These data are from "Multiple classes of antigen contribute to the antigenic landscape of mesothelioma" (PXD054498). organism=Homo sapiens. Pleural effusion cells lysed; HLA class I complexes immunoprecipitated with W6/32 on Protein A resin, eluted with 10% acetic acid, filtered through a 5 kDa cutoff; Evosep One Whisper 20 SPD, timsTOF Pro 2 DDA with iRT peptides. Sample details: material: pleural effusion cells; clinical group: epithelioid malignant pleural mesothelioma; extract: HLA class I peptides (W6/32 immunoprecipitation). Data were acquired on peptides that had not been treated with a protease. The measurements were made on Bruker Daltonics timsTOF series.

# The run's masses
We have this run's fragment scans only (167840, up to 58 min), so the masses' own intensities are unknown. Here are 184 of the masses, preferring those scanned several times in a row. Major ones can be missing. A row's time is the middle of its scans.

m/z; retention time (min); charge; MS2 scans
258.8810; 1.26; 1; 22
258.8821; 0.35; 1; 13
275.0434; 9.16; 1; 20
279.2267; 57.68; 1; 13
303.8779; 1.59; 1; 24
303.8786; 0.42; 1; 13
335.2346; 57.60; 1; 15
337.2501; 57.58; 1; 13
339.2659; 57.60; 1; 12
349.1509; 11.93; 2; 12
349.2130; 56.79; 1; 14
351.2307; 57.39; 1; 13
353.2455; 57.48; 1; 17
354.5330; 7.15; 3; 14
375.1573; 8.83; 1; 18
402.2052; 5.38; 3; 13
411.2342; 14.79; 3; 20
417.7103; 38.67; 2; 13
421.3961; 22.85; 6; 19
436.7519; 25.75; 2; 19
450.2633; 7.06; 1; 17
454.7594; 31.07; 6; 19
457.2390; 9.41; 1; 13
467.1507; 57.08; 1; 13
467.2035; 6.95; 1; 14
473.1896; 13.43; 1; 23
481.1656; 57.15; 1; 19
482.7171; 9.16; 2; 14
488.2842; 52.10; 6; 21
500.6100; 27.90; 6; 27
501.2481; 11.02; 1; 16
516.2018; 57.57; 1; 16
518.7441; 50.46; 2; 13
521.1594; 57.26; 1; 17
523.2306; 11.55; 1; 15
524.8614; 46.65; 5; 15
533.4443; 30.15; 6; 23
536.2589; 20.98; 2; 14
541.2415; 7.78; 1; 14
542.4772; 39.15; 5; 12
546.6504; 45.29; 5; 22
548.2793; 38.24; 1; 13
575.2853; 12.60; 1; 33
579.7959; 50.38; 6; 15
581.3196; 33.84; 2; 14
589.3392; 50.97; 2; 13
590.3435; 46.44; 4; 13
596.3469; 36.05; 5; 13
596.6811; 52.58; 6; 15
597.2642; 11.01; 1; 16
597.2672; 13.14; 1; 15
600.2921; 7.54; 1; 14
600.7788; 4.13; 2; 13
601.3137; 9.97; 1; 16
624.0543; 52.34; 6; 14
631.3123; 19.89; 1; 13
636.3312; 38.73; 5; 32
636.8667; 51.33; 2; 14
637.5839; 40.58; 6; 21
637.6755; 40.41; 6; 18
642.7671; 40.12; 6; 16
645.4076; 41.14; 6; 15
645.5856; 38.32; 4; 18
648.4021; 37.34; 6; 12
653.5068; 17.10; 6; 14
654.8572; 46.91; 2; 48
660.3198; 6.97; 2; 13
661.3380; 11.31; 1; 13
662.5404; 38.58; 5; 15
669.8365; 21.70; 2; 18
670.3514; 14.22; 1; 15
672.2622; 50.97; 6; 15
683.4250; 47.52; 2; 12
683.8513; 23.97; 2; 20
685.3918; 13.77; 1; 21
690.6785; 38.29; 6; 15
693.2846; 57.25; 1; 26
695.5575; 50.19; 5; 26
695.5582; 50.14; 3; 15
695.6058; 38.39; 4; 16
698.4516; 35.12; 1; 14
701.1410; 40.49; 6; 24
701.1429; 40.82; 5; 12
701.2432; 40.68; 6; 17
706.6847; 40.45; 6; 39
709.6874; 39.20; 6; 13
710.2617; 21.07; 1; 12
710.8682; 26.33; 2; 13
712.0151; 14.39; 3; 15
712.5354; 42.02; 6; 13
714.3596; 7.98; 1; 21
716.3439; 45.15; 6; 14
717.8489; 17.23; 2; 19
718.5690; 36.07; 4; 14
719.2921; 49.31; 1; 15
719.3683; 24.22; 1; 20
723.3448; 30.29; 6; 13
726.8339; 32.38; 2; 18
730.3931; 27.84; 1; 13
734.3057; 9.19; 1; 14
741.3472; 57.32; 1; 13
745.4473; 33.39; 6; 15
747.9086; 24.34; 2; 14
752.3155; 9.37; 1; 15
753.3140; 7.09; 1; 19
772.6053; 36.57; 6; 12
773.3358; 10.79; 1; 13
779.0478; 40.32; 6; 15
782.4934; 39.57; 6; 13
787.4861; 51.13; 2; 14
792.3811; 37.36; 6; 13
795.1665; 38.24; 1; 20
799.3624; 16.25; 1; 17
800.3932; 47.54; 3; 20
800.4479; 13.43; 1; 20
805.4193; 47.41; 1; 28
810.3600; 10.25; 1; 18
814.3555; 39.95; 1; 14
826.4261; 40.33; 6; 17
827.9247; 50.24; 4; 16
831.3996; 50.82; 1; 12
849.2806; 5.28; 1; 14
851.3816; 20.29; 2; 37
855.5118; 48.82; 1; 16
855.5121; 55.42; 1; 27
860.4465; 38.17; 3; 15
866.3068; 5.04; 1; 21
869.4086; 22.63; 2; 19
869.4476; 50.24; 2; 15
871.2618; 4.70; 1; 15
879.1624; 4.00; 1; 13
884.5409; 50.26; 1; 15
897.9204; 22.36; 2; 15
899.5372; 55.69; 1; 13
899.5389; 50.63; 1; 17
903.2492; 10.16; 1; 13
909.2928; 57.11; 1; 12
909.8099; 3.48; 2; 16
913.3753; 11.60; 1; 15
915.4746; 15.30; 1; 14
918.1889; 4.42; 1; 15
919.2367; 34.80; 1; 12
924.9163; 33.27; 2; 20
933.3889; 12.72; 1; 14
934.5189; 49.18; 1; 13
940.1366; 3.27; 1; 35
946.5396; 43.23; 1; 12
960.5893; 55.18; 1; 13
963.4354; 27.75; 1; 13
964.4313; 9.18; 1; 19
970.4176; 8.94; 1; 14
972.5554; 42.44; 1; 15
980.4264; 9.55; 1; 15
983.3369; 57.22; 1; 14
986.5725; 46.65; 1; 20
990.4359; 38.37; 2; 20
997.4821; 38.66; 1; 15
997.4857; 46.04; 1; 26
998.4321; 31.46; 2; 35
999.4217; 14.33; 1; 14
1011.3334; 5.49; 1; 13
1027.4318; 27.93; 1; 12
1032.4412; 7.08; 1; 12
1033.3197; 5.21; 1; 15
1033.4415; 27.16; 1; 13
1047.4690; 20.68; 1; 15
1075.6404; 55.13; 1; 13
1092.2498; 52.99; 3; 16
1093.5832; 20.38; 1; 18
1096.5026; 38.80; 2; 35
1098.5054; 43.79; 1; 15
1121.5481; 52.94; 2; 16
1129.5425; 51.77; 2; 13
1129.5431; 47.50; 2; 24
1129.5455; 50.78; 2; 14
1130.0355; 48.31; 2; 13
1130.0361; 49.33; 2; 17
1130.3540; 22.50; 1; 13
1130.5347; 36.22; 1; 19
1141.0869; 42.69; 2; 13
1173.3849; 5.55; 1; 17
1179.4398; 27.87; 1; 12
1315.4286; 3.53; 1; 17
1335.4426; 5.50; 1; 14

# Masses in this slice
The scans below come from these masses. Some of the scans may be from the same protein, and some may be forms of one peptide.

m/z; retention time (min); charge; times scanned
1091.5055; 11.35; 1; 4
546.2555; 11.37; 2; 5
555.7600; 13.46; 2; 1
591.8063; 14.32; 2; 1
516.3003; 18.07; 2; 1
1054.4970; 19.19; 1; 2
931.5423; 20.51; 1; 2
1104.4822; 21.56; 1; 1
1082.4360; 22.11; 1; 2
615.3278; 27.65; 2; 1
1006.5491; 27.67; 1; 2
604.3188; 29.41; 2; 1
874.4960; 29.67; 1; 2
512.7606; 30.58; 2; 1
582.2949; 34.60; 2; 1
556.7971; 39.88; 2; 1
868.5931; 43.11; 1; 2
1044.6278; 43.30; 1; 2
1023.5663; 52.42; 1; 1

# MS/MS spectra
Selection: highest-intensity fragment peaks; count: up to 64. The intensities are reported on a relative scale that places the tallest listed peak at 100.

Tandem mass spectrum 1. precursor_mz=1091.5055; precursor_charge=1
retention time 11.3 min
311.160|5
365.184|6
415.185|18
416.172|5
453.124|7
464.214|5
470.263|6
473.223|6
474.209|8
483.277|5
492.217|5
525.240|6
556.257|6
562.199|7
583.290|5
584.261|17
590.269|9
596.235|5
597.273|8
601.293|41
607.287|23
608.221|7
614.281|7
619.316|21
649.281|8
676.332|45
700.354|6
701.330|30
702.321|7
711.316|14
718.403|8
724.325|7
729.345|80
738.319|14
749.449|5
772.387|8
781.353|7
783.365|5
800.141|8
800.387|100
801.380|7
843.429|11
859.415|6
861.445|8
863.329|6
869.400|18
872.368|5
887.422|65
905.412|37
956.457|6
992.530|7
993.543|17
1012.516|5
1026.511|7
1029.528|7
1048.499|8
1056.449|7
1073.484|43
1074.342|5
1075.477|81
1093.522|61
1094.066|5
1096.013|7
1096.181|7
Suggested sequence: SVNDGKQASW (almost certain)
Ions assigned: 415.185 (internal NDGK), 416.172 (b(4)), 583.290 (b(6)-H2O), 584.261 (b(6)-NH3), 601.293 (b(6)), 619.316 (y(5)), 676.332 (y(6)), 711.316 (b(7)-H2O), 729.345 (b(7)), 772.387 (a(8)), 783.365 (b(8)-NH3), 800.387 (b(8)), 801.380 (b(8) isotope), 859.415 (a(9)), 869.400 (b(9)-H2O), 887.422 (b(9)), 905.412 (y(8)), 1073.484 (precursor-H2O)

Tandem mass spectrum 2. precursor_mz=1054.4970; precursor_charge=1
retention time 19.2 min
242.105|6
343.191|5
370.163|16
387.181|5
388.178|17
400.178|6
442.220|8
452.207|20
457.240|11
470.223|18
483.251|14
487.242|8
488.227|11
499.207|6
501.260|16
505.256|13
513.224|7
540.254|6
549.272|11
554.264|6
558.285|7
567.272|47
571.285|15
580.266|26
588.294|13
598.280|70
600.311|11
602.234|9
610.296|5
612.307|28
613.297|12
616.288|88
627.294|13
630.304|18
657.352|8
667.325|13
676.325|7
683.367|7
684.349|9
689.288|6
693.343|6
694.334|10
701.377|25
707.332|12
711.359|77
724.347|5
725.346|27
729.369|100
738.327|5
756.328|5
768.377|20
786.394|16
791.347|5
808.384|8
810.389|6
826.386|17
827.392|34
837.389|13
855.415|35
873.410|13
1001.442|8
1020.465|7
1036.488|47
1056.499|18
Suggested sequence: EVTGTQIGSY (almost certain)
Ions assigned: 343.191 (internal TQI), 387.181 (b(4)), 388.178 (internal TGTQ), 470.223 (b(5)-H2O), 488.227 (b(5)), 549.272 (y(5)-H2O), 567.272 (y(5)), 588.294 (a(6)), 598.280 (b(6)-H2O), 616.288 (b(6)), 701.377 (a(7)), 707.332 (y(7)-H2O), 711.359 (b(7)-H2O), 725.346 (y(7)), 729.369 (b(7)), 768.377 (b(8)-H2O), 786.394 (b(8)), 808.384 (y(8)-H2O), 826.386 (y(8)), 855.415 (b(9)-H2O), 873.410 (b(9)), 1036.488 (precursor-H2O)

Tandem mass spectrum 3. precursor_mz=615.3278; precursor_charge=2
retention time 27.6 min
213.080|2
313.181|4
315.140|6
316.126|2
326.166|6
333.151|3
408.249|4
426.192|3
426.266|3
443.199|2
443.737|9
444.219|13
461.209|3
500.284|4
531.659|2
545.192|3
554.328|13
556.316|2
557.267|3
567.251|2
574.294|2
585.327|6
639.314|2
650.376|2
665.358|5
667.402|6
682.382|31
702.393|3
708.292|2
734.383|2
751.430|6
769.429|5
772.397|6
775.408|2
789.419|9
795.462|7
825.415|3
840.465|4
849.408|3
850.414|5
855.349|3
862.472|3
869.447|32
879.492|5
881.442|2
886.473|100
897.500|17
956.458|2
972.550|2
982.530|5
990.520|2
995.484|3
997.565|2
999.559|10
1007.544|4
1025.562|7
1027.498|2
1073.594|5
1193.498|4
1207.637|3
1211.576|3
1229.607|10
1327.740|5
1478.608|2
Suggested sequence: ETLPSKIQQW (almost certain)
Ions assigned: 213.080 (b(2)-H2O), 313.181 (internal PSK), 315.140 (y(2)-H2O), 316.126 (y(2)-NH3), 326.166 (b(3)-H2O), 333.151 (y(2)), 426.266 (internal LPSK), 443.199 (y(3)-H2O), 443.737 (y(7)^2), 461.209 (y(3)), 500.284 (y(8)^2), 554.328 (internal PSKIQ), 557.267 (y(4)-NH3), 574.294 (y(4)), 639.314 (b(6)-NH3), 682.382 (internal PSKIQQ), 702.393 (y(5)), 751.430 (b(7)-H2O), 769.429 (b(7)), 772.397 (y(6)-NH3), 789.419 (y(6)), 869.447 (y(7)-NH3), 879.492 (b(8)-H2O), 886.473 (y(7)), 897.500 (b(8)), 982.530 (y(8)-NH3), 997.565 (a(9)), 999.559 (y(8)), 1007.544 (b(9)-H2O), 1025.562 (b(9))

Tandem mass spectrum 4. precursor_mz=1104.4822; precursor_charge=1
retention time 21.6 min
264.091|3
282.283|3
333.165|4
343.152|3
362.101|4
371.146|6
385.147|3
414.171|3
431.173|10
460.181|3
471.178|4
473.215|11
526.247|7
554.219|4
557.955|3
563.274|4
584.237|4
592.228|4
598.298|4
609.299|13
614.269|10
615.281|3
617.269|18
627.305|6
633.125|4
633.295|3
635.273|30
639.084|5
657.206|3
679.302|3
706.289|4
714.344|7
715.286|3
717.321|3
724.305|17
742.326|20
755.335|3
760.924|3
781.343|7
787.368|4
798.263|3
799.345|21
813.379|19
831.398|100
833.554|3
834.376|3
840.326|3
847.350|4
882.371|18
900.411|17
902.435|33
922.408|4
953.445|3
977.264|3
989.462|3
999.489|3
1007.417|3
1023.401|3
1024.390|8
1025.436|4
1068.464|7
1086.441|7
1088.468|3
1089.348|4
Suggested sequence: DSAPVGSQGTW (almost certain)
Ions assigned: 371.146 (b(4)), 473.215 (y(4)-H2O), 614.269 (b(7)), 615.281 (b(7) isotope), 617.269 (y(6)-H2O), 635.273 (y(6)), 714.344 (a(8)), 717.321 (y(7)-NH3), 724.305 (b(8)-H2O), 742.326 (b(8)), 781.343 (b(9)-H2O), 799.345 (b(9)), 813.379 (y(8)-H2O), 831.398 (y(8)), 882.371 (b(10)-H2O), 900.411 (b(10)), 902.435 (y(9)), 989.462 (y(10)), 1086.441 (precursor-H2O)

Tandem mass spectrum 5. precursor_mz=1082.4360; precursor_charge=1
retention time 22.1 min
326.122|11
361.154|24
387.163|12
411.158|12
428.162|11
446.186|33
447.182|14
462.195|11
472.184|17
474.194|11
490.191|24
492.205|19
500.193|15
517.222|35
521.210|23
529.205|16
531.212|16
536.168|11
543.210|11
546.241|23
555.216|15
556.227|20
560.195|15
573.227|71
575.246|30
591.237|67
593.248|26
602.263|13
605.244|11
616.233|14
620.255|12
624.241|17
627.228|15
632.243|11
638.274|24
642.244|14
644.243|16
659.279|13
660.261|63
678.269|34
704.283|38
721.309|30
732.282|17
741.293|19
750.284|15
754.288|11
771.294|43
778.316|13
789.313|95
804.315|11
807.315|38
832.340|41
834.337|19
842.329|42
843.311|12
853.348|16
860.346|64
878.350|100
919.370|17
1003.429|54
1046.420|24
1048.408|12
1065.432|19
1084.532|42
Suggested sequence: ETMQTSEAW (almost certain)
Ions assigned: 361.154 (internal TMQ), 387.163 (y(3)-H2O), 446.186 (internal QTSE), 447.182 (internal QTSE isotope), 462.195 (a(4)), 472.184 (b(4)-H2O), 474.194 (y(4)-H2O), 490.191 (b(4)), 492.205 (y(4)), 573.227 (b(5)-H2O), 575.246 (y(5)-H2O), 591.237 (b(5)), 593.248 (y(5)), 660.261 (b(6)-H2O), 678.269 (b(6)), 704.283 (y(6)-NH3), 721.309 (y(6)), 807.315 (b(7)), 834.337 (y(7)-H2O), 860.346 (b(8)-H2O), 878.350 (b(8))

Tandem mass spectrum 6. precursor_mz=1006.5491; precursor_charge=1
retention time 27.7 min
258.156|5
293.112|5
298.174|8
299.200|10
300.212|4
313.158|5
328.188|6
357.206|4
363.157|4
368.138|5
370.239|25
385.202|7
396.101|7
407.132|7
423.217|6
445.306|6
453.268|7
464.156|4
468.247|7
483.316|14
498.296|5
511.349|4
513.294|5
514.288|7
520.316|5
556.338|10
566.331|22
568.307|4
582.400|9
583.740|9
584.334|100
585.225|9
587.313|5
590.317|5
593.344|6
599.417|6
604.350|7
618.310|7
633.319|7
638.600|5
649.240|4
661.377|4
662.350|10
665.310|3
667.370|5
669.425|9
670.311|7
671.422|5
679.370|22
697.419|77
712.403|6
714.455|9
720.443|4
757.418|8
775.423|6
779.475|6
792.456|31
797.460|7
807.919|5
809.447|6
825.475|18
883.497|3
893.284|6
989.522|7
Suggested sequence: DVIGKALQY (almost certain)
Ions assigned: 299.200 (internal IGK), 328.188 (b(3)), 357.206 (a(4)), 370.239 (internal IGKA), 385.202 (b(4)), 423.217 (y(3)), 513.294 (b(5)), 556.338 (a(6)), 566.331 (b(6)-H2O), 584.334 (b(6)), 662.350 (y(6)-NH3), 669.425 (a(7)), 679.370 (y(6)), 697.419 (b(7)), 775.423 (y(7)-NH3), 792.456 (y(7)), 825.475 (b(8)), 989.522 (precursor-NH3)

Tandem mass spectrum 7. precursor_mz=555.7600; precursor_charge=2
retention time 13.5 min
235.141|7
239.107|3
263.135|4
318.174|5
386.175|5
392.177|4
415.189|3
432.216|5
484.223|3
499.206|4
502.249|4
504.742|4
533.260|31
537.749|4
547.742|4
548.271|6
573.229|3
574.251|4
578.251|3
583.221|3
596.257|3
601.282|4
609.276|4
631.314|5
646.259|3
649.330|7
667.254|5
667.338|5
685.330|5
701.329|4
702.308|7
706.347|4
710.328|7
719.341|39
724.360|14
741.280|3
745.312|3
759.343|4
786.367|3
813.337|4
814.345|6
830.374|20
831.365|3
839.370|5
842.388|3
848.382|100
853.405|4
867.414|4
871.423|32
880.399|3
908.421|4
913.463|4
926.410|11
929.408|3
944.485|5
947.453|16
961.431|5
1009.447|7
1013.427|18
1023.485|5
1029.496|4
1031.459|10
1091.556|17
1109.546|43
Suggested sequence: PSSDGFKEIM (almost certain)
Ions assigned: 263.135 (y(2)), 392.177 (y(3)), 502.249 (y(4)-H2O), 573.229 (b(6)-H2O), 649.330 (y(5)-H2O), 667.338 (y(5)), 701.329 (b(7)-H2O), 702.308 (b(7)-NH3), 706.347 (y(6)-H2O), 719.341 (b(7)), 724.360 (y(6)), 830.374 (b(8)-H2O), 831.365 (b(8)-NH3), 839.370 (y(7)), 848.382 (b(8)), 908.421 (y(8)-H2O), 926.410 (y(8)), 961.431 (b(9)), 1013.427 (y(9))
Apparently also in the isolation window: THFGGGKTTGF, 2+, precursor 555.27. Ions: 239.107 (b(2)), 386.175 (b(3)), 685.330 (b(7)), 786.367 (b(8)), 871.423 (y(9))

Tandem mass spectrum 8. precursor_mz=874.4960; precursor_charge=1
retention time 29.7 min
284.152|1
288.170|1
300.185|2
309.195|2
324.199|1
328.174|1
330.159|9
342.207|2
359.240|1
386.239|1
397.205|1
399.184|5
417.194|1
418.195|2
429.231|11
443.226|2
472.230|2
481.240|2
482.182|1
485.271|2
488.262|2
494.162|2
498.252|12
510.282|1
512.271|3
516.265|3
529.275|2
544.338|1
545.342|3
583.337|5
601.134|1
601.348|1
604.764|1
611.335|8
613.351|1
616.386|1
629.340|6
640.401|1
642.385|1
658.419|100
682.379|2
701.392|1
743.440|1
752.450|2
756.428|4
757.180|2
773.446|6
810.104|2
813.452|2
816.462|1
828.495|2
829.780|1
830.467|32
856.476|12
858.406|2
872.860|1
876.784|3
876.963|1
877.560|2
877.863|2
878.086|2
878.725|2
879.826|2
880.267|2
Suggested sequence: TDIVSIAR (highly likely)
Ions assigned: 300.185 (internal IVS), 330.159 (b(3)), 359.240 (y(3)), 429.231 (b(4)), 488.262 (a(5)), 498.252 (b(5)-H2O), 516.265 (b(5)), 545.342 (y(5)), 601.348 (a(6)), 611.335 (b(6)-H2O), 629.340 (b(6)), 640.401 (y(6)-H2O), 658.419 (y(6)), 682.379 (b(7)-H2O), 756.428 (y(7)-NH3), 773.446 (y(7)), 856.476 (precursor-H2O)

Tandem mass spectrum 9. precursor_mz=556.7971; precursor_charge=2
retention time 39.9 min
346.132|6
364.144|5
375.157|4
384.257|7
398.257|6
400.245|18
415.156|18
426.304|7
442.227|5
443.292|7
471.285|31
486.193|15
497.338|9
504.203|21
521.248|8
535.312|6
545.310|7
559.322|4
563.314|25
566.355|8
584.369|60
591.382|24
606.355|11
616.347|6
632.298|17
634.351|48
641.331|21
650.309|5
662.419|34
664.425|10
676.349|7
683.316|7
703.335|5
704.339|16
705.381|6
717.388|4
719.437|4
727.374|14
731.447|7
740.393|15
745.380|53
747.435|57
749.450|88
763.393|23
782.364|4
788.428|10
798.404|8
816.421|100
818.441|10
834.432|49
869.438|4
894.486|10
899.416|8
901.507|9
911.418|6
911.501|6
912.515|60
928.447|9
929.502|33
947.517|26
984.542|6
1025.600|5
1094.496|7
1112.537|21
Suggested sequence: EAYSAKIALF (almost certain)
Ions assigned: 364.144 (b(3)), 384.257 (internal AKIA), 426.304 (internal KIAL), 504.203 (b(5)-H2O), 591.382 (y(5)), 632.298 (b(6)-H2O), 650.309 (b(6)), 662.419 (y(6)), 731.447 (y(7)-H2O), 745.380 (b(7)-H2O), 749.450 (y(7)), 763.393 (b(7)), 816.421 (b(8)-H2O), 834.432 (b(8)), 912.515 (y(8)), 929.502 (b(9)-H2O), 947.517 (b(9))

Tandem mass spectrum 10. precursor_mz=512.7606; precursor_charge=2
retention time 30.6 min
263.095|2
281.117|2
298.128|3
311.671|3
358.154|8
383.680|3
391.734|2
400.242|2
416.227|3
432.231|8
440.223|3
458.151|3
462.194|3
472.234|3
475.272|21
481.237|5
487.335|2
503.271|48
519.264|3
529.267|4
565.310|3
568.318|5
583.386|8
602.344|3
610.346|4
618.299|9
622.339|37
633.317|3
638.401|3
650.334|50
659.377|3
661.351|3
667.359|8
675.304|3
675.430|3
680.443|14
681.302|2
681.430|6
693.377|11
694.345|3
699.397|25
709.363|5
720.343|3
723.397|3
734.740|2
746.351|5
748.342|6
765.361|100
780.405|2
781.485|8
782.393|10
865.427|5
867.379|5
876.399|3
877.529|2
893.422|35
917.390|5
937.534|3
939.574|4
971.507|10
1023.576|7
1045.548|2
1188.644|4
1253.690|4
Suggested sequence: FRAGAFDQL (highly likely)
Ions assigned: 358.154 (y(3)-NH3), 432.231 (b(4)), 462.194 (internal AFDQ), 475.272 (a(5)), 503.271 (b(5)), 622.339 (a(6)), 650.334 (b(6)), 748.342 (b(7)-NH3), 765.361 (b(7)), 865.427 (a(8)), 876.399 (b(8)-NH3), 893.422 (b(8))

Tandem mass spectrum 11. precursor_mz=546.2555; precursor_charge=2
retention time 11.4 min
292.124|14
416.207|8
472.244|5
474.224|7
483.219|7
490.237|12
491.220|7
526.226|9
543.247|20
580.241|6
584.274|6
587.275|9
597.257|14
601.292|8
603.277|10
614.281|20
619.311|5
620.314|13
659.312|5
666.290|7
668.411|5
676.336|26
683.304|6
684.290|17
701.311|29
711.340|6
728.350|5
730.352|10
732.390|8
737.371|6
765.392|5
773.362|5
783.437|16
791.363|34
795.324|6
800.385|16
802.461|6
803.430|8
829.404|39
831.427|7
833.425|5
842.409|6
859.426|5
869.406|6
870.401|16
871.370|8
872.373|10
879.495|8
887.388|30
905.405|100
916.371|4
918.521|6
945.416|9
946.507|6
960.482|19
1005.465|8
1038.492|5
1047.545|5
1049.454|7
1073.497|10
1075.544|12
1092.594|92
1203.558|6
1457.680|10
Same neutral mass as scan 1, at another charge and at about the same time. Shared peaks include that scan's b(6), b(8), y(5), y(6) and y(8).
Suggested sequence: SVNDGKQASW (almost certain)
Ions assigned: 292.124 (y(2)), 491.220 (y(4)), 601.292 (b(6)), 619.311 (y(5)), 659.312 (y(6)-NH3), 676.336 (y(6)), 711.340 (b(7)-H2O), 773.362 (y(7)-H2O), 791.363 (y(7)), 800.385 (b(8)), 869.406 (b(9)-H2O), 905.405 (y(8))

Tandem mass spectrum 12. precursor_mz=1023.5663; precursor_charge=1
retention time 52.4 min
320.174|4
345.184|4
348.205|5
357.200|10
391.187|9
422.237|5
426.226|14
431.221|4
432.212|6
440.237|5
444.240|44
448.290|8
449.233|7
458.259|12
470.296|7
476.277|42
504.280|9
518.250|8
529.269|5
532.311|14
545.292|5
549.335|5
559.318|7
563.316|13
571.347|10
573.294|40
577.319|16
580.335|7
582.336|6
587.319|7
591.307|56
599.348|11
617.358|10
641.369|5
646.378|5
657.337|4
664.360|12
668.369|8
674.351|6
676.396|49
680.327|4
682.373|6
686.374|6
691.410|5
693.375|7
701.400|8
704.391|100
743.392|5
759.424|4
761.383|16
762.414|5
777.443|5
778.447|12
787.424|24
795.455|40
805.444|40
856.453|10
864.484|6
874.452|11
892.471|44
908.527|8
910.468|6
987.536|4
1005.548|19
Suggested sequence: DIKSFITSI (almost certain)
Ions assigned: 320.174 (y(3)), 357.200 (b(3)), 426.226 (b(4)-H2O), 444.240 (b(4)), 449.233 (internal SFIT), 476.277 (internal IKSF), 563.316 (a(5)), 573.294 (b(5)-H2O), 580.335 (y(5)), 591.307 (b(5)), 676.396 (a(6)), 686.374 (b(6)-H2O), 704.391 (b(6)), 777.443 (y(7)-H2O), 778.447 (y(7)-NH3), 787.424 (b(7)-H2O), 795.455 (y(7)), 805.444 (b(7)), 864.484 (a(8)), 874.452 (b(8)-H2O), 892.471 (b(8)), 908.527 (y(8)), 1005.548 (precursor-H2O)

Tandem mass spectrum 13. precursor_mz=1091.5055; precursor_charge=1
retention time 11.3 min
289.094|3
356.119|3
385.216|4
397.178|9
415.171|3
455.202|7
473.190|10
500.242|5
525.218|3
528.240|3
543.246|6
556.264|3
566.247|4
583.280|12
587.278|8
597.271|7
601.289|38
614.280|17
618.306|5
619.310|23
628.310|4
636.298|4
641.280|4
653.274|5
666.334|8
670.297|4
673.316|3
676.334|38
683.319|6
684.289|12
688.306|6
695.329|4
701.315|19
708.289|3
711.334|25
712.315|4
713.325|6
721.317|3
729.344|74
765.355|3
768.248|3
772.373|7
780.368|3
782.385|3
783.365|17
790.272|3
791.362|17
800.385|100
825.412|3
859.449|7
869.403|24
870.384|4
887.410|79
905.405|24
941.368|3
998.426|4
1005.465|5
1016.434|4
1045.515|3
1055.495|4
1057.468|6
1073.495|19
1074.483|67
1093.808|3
The same precursor as scan 1 and at about the same time. The peaks in common include scan 1's b(6), b(7), b(8), b(9), y(5), y(6) and y(8).
Suggested sequence: SVNDGKQASW (almost certain)
Ions assigned: 385.216 (internal GKQA), 473.190 (b(5)), 583.280 (b(6)-H2O), 601.289 (b(6)), 619.310 (y(5)), 676.334 (y(6)), 711.334 (b(7)-H2O), 712.315 (b(7)-NH3), 729.344 (b(7)), 782.385 (b(8)-H2O), 783.365 (b(8)-NH3), 791.362 (y(7)), 800.385 (b(8)), 869.403 (b(9)-H2O), 870.384 (b(9)-NH3), 887.410 (b(9)), 905.405 (y(8)), 1073.495 (precursor-H2O), 1074.483 (precursor-NH3)

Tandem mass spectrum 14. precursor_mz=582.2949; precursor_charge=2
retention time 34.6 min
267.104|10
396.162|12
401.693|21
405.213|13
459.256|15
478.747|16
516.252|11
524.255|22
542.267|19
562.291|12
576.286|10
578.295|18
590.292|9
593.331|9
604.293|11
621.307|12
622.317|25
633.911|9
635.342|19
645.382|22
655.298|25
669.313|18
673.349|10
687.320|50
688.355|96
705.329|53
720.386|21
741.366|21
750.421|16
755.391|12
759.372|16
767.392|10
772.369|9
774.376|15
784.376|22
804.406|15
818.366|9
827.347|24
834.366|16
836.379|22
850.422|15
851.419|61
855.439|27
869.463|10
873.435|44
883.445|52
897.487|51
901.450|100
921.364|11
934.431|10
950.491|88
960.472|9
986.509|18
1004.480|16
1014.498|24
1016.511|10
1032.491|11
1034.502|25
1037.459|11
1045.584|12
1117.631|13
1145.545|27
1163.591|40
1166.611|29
Suggested sequence: EHFKYPVMI (almost certain)
Ions assigned: 267.104 (b(2)), 396.162 (b(3)-H2O), 401.693 (b(6)^2), 459.256 (y(4)), 524.255 (b(4)-H2O), 542.267 (b(4)), 576.286 (internal HFKY), 622.317 (y(5)), 687.320 (b(5)-H2O), 705.329 (b(5)), 750.421 (y(6)), 784.376 (b(6)-H2O), 883.445 (b(7)-H2O), 897.487 (y(7)), 901.450 (b(7)), 1004.480 (a(8)), 1014.498 (b(8)-H2O), 1032.491 (b(8)), 1163.591 (precursor)

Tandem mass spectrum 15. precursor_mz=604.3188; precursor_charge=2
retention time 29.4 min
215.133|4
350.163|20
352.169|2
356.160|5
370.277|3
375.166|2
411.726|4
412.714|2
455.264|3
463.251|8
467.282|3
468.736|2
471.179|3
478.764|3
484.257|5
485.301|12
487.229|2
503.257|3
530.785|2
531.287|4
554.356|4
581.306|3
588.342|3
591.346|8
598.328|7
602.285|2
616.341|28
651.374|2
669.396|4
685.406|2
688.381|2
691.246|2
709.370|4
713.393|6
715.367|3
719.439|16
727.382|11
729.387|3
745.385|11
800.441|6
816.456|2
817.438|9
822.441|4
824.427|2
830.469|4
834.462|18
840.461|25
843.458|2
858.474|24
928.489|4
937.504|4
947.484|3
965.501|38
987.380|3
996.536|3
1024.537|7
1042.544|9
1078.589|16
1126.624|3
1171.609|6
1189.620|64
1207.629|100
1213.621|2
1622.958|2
Suggested sequence: ELMDKKLPSF (almost certain)
Ions assigned: 215.133 (a(2)), 350.163 (y(3)), 356.160 (b(3)-H2O), 370.277 (internal KKL), 375.166 (internal MDK), 463.251 (y(4)), 471.179 (b(4)-H2O), 485.301 (internal DKKL), 503.257 (internal MDKK), 530.785 (y(9)-H2O^2), 531.287 (y(9)-NH3^2), 591.346 (y(5)), 719.439 (y(6)), 727.382 (b(6)-H2O), 745.385 (b(6)), 816.456 (y(7)-H2O), 817.438 (y(7)-NH3), 830.469 (a(7)), 834.462 (y(7)), 840.461 (b(7)-H2O), 858.474 (b(7)), 937.504 (b(8)-H2O), 947.484 (y(8)-H2O), 965.501 (y(8)), 1024.537 (b(9)-H2O), 1042.544 (b(9)), 1078.589 (y(9)), 1207.629 (precursor)

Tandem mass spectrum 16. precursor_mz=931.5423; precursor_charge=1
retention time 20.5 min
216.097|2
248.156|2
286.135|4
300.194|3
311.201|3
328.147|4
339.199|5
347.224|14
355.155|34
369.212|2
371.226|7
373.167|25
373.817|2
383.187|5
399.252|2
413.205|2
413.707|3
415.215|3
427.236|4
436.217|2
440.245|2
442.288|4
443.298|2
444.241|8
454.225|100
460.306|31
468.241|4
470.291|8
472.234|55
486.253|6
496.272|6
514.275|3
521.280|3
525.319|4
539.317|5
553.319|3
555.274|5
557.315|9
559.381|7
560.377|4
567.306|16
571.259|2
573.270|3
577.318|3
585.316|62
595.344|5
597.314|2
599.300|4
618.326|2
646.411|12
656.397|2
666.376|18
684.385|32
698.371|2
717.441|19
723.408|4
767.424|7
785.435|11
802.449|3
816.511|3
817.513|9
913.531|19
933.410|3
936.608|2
Suggested sequence: DVASVIVTK (almost certain)
Ions assigned: 248.156 (y(2)), 286.135 (b(3)), 347.224 (y(3)), 355.155 (b(4)-H2O), 371.226 (internal ASVI), 373.167 (b(4)), 399.252 (internal SVIV), 444.241 (a(5)), 454.225 (b(5)-H2O), 460.306 (y(4)), 472.234 (b(5)), 557.315 (a(6)), 559.381 (y(5)), 560.377 (y(5) isotope), 567.306 (b(6)-H2O), 585.316 (b(6)), 646.411 (y(6)), 656.397 (a(7)), 666.376 (b(7)-H2O), 684.385 (b(7)), 717.441 (y(7)), 767.424 (b(8)-H2O), 785.435 (b(8)), 816.511 (y(8)), 913.531 (precursor-H2O)

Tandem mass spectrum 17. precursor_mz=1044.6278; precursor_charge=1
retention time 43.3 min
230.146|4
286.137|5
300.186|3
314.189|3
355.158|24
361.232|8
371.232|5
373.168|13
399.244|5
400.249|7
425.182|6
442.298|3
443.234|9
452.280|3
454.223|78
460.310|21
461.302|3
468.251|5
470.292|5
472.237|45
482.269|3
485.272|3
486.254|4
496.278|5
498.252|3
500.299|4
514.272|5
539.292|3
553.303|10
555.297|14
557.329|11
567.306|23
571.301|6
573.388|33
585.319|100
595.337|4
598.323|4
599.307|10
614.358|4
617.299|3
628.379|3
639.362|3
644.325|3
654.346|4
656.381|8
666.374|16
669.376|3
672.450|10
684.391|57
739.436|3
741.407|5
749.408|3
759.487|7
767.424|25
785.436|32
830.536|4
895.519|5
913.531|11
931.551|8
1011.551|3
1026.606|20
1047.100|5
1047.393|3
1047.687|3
Against scan 16, the neutral mass is about 113.09 Da heavier. Recurring here: scan 16's b(3), b(4), b(5), b(6), b(7) and b(8). Moved by the same mass: that scan's y(2) to 361.232 (y(3) here), y(3) to 460.310 (y(4) here), y(4) to 573.388 (y(5) here), y(6) to 759.487 (y(7) here), y(7) to 830.536 (y(8) here).
Suggested sequence: DVASVIVTKL (almost certain)
Ions assigned: 230.146 (internal TK), 286.137 (b(3)), 300.186 (internal SVI), 361.232 (y(3)), 371.232 (internal ASVI), 373.168 (b(4)), 442.298 (y(4)-H2O), 454.223 (b(5)-H2O), 460.310 (y(4)), 472.237 (b(5)), 557.329 (a(6)), 567.306 (b(6)-H2O), 573.388 (y(5)), 585.319 (b(6)), 666.374 (b(7)-H2O), 672.450 (y(6)), 684.391 (b(7)), 759.487 (y(7)), 767.424 (b(8)-H2O), 785.436 (b(8)), 830.536 (y(8)), 895.519 (b(9)-H2O), 913.531 (b(9)), 1026.606 (precursor-H2O)

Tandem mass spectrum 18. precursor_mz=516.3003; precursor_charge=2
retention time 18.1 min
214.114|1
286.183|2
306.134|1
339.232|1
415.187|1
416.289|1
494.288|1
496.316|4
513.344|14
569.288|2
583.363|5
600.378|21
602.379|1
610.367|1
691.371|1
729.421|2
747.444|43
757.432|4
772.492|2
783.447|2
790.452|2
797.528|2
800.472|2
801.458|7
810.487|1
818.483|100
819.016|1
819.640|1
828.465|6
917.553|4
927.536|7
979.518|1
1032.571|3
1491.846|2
Suggested sequence: NVAFSPLKR (almost certain)
Ions assigned: 214.114 (b(2)), 286.183 (y(2)-NH3), 339.232 (internal PLK), 415.187 (b(4)-NH3), 416.289 (y(3)), 496.316 (y(4)-NH3), 513.344 (y(4)), 583.363 (y(5)-NH3), 600.378 (y(5)), 729.421 (y(6)-H2O), 747.444 (y(6)), 800.472 (y(7)-H2O), 801.458 (y(7)-NH3), 818.483 (y(7)), 917.553 (y(8))

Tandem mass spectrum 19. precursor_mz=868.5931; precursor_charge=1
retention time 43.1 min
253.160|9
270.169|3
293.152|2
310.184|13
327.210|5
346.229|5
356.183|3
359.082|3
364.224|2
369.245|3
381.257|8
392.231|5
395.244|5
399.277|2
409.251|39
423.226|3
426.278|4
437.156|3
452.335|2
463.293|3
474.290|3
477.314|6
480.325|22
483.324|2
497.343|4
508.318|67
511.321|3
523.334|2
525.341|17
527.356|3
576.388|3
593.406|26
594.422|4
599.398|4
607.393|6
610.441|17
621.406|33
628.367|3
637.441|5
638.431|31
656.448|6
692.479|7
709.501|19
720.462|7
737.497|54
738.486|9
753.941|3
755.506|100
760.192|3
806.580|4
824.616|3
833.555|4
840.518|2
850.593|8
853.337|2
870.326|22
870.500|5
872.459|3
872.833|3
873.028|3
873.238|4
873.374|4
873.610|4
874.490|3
Suggested sequence: IRGVVIVL (highly likely)
Ions assigned: 327.210 (b(3)), 369.245 (internal GVVI), 409.251 (b(4)-NH3), 426.278 (b(4)), 497.343 (a(5)), 508.318 (b(5)-NH3), 525.341 (b(5)), 610.441 (a(6)), 621.406 (b(6)-NH3), 638.431 (b(6)), 709.501 (a(7)), 720.462 (b(7)-NH3), 737.497 (b(7)), 738.486 (y(7)-NH3), 755.506 (y(7))

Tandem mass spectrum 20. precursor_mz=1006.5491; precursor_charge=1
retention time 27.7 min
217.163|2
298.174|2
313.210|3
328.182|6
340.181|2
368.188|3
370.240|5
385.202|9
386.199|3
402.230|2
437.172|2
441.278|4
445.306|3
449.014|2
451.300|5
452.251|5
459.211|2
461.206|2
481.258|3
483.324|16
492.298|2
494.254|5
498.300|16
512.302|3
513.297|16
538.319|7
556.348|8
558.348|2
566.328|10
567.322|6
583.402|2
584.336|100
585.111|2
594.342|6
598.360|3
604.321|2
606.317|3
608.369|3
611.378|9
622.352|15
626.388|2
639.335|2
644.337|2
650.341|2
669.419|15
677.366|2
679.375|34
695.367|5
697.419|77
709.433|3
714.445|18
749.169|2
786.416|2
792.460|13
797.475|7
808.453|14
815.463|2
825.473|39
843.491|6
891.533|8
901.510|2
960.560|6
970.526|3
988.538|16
Same precursor as scan 6 and at about the same time. Shared peaks include that scan's b(3), b(4), b(5), b(6), b(7), b(8), y(6) and y(7).
Suggested sequence: DVIGKALQY (almost certain)
Ions assigned: 328.182 (b(3)), 370.240 (internal IGKA), 385.202 (b(4)), 386.199 (b(4) isotope), 441.278 (internal KALQ), 494.254 (y(4)), 513.297 (b(5)), 556.348 (a(6)), 566.328 (b(6)-H2O), 567.322 (b(6)-NH3), 584.336 (b(6)), 622.352 (y(5)), 669.419 (a(7)), 679.375 (y(6)), 697.419 (b(7)), 792.460 (y(7)), 797.475 (a(8)), 808.453 (b(8)-NH3), 825.473 (b(8)), 891.533 (y(8)), 988.538 (precursor-H2O)

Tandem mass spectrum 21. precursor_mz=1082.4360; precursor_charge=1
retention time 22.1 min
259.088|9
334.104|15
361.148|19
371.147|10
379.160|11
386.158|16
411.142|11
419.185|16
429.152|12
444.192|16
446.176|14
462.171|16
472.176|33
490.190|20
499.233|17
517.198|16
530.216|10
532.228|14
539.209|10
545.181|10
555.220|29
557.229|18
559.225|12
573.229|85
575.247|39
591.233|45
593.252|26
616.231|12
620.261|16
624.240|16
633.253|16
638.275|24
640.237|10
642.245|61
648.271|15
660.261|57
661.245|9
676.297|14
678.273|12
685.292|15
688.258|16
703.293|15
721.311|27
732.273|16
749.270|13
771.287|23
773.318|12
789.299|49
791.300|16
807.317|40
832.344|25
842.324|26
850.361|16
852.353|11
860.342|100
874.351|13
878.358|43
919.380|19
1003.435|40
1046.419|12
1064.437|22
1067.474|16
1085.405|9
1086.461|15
The same precursor as scan 5 and at about the same time. Shared peaks include that scan's b(4), b(5), b(6), b(7), b(8), y(5) and y(6).
Suggested sequence: ETMQTSEAW (almost certain)
Ions assigned: 361.148 (internal TMQ), 472.176 (b(4)-H2O), 490.190 (b(4)), 573.229 (b(5)-H2O), 575.247 (y(5)-H2O), 591.233 (b(5)), 593.252 (y(5)), 660.261 (b(6)-H2O), 661.245 (b(6)-NH3), 678.273 (b(6)), 703.293 (y(6)-H2O), 721.311 (y(6)), 789.299 (b(7)-H2O), 807.317 (b(7)), 850.361 (a(8)), 852.353 (y(7)), 860.342 (b(8)-H2O), 878.358 (b(8)), 1064.437 (precursor-H2O)

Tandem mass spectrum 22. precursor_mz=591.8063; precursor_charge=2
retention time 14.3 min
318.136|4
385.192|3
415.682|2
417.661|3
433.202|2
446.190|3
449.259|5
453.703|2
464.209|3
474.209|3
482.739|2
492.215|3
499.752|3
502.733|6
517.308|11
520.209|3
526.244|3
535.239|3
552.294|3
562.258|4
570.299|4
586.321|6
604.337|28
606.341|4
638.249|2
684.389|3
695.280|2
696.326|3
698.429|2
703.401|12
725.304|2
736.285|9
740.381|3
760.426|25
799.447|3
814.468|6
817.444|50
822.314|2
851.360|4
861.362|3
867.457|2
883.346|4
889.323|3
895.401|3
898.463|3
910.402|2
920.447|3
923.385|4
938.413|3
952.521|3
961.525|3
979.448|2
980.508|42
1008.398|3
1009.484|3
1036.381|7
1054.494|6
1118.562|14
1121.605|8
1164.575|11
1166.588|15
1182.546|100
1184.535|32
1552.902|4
Suggested sequence: TTYGGVSGTAIR (almost certain)
Ions assigned: 517.308 (y(5)), 586.321 (y(6)-H2O), 604.337 (y(6)), 703.401 (y(7)), 760.426 (y(8)), 799.447 (y(9)-H2O), 817.444 (y(9)), 895.401 (b(10)), 980.508 (y(10))

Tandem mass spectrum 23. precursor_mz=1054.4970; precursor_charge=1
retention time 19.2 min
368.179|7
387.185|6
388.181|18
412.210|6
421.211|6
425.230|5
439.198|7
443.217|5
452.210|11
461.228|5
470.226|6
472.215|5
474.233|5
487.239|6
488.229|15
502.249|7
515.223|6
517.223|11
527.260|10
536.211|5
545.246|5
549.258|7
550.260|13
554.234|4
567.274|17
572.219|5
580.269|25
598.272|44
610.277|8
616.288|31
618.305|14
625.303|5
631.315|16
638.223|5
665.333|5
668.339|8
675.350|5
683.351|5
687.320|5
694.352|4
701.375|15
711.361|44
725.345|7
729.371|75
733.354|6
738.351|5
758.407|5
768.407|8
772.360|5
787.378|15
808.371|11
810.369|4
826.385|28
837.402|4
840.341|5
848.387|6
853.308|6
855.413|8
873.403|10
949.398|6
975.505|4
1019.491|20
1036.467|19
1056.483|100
Same precursor as scan 2 and at about the same time. The peaks in common include that scan's b(4), b(5), b(6), b(7), y(5), y(7) and y(8).
Suggested sequence: EVTGTQIGSY (almost certain)
Ions assigned: 387.185 (b(4)), 388.181 (internal TGTQ), 421.211 (y(4)-H2O), 470.226 (b(5)-H2O), 488.229 (b(5)), 549.258 (y(5)-H2O), 567.274 (y(5)), 598.272 (b(6)-H2O), 616.288 (b(6)), 701.375 (a(7)), 711.361 (b(7)-H2O), 725.345 (y(7)), 729.371 (b(7)), 808.371 (y(8)-H2O), 826.385 (y(8)), 855.413 (b(9)-H2O), 1036.467 (precursor-H2O)

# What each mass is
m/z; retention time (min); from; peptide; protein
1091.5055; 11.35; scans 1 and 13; SVNDGKQASW; DPYD
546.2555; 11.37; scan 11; SVNDGKQASW; DPYD
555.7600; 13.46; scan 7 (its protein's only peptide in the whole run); PSSDGFKEIM; ADAMTSL3 (rests on one peptide)
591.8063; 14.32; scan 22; TTYGGVSGTAIR; DPYD
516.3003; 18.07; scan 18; NVAFSPLKR; DPYD
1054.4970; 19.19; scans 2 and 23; EVTGTQIGSY; ITGAX (or a close relative)
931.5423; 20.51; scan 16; DVASVIVTK; SRP54
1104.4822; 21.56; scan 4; DSAPVGSQGTW; ITGAX
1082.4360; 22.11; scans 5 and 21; ETMQTSEAW; DPYD
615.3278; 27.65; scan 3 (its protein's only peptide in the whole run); ETLPSKIQQW; CES3 (rests on one peptide)
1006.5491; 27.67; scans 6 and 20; DVIGKALQY; DPYD
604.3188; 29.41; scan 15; ELMDKKLPSF; DPYD
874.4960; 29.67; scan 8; TDIVSIAR; DPYD
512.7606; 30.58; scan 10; FRAGAFDQL; SRP54
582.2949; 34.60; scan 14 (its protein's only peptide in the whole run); EHFKYPVMI; ENOSF1 (rests on one peptide)
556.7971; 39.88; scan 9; EAYSAKIALF; DPYD
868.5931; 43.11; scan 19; IRGVVIVL; DPYD
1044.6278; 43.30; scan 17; DVASVIVTKL; SRP54
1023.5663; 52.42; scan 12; DIKSFITSI; DPYD

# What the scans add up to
- Scans 1, 5, 6, 8, 9, 11, 12, 13, 15, 18, 19, 20, 21 and 22: 10 peptides of Dihydropyrimidine dehydrogenase [NADP(+)] (DPYD, Q12882). These scans cover residues 96-104, 184-193, 331-338, 467-475, 492-501, 715-722, 760-771, 870-879, 901-909 and 923-931 of its 1025 residues.
- Scans 2, 4 and 23: 2 peptides of Integrin alpha-X (ITGAX, P20702). These scans cover residues 448-457 and 849-859 of its 1163 residues. 1 of the peptides could also come from a close relative.
- Scans 10, 16 and 17: 3 peptides of Signal recognition particle subunit SRP54 (SRP54, P61011). These scans cover residues 140-148 and 241-250 of its 504 residues.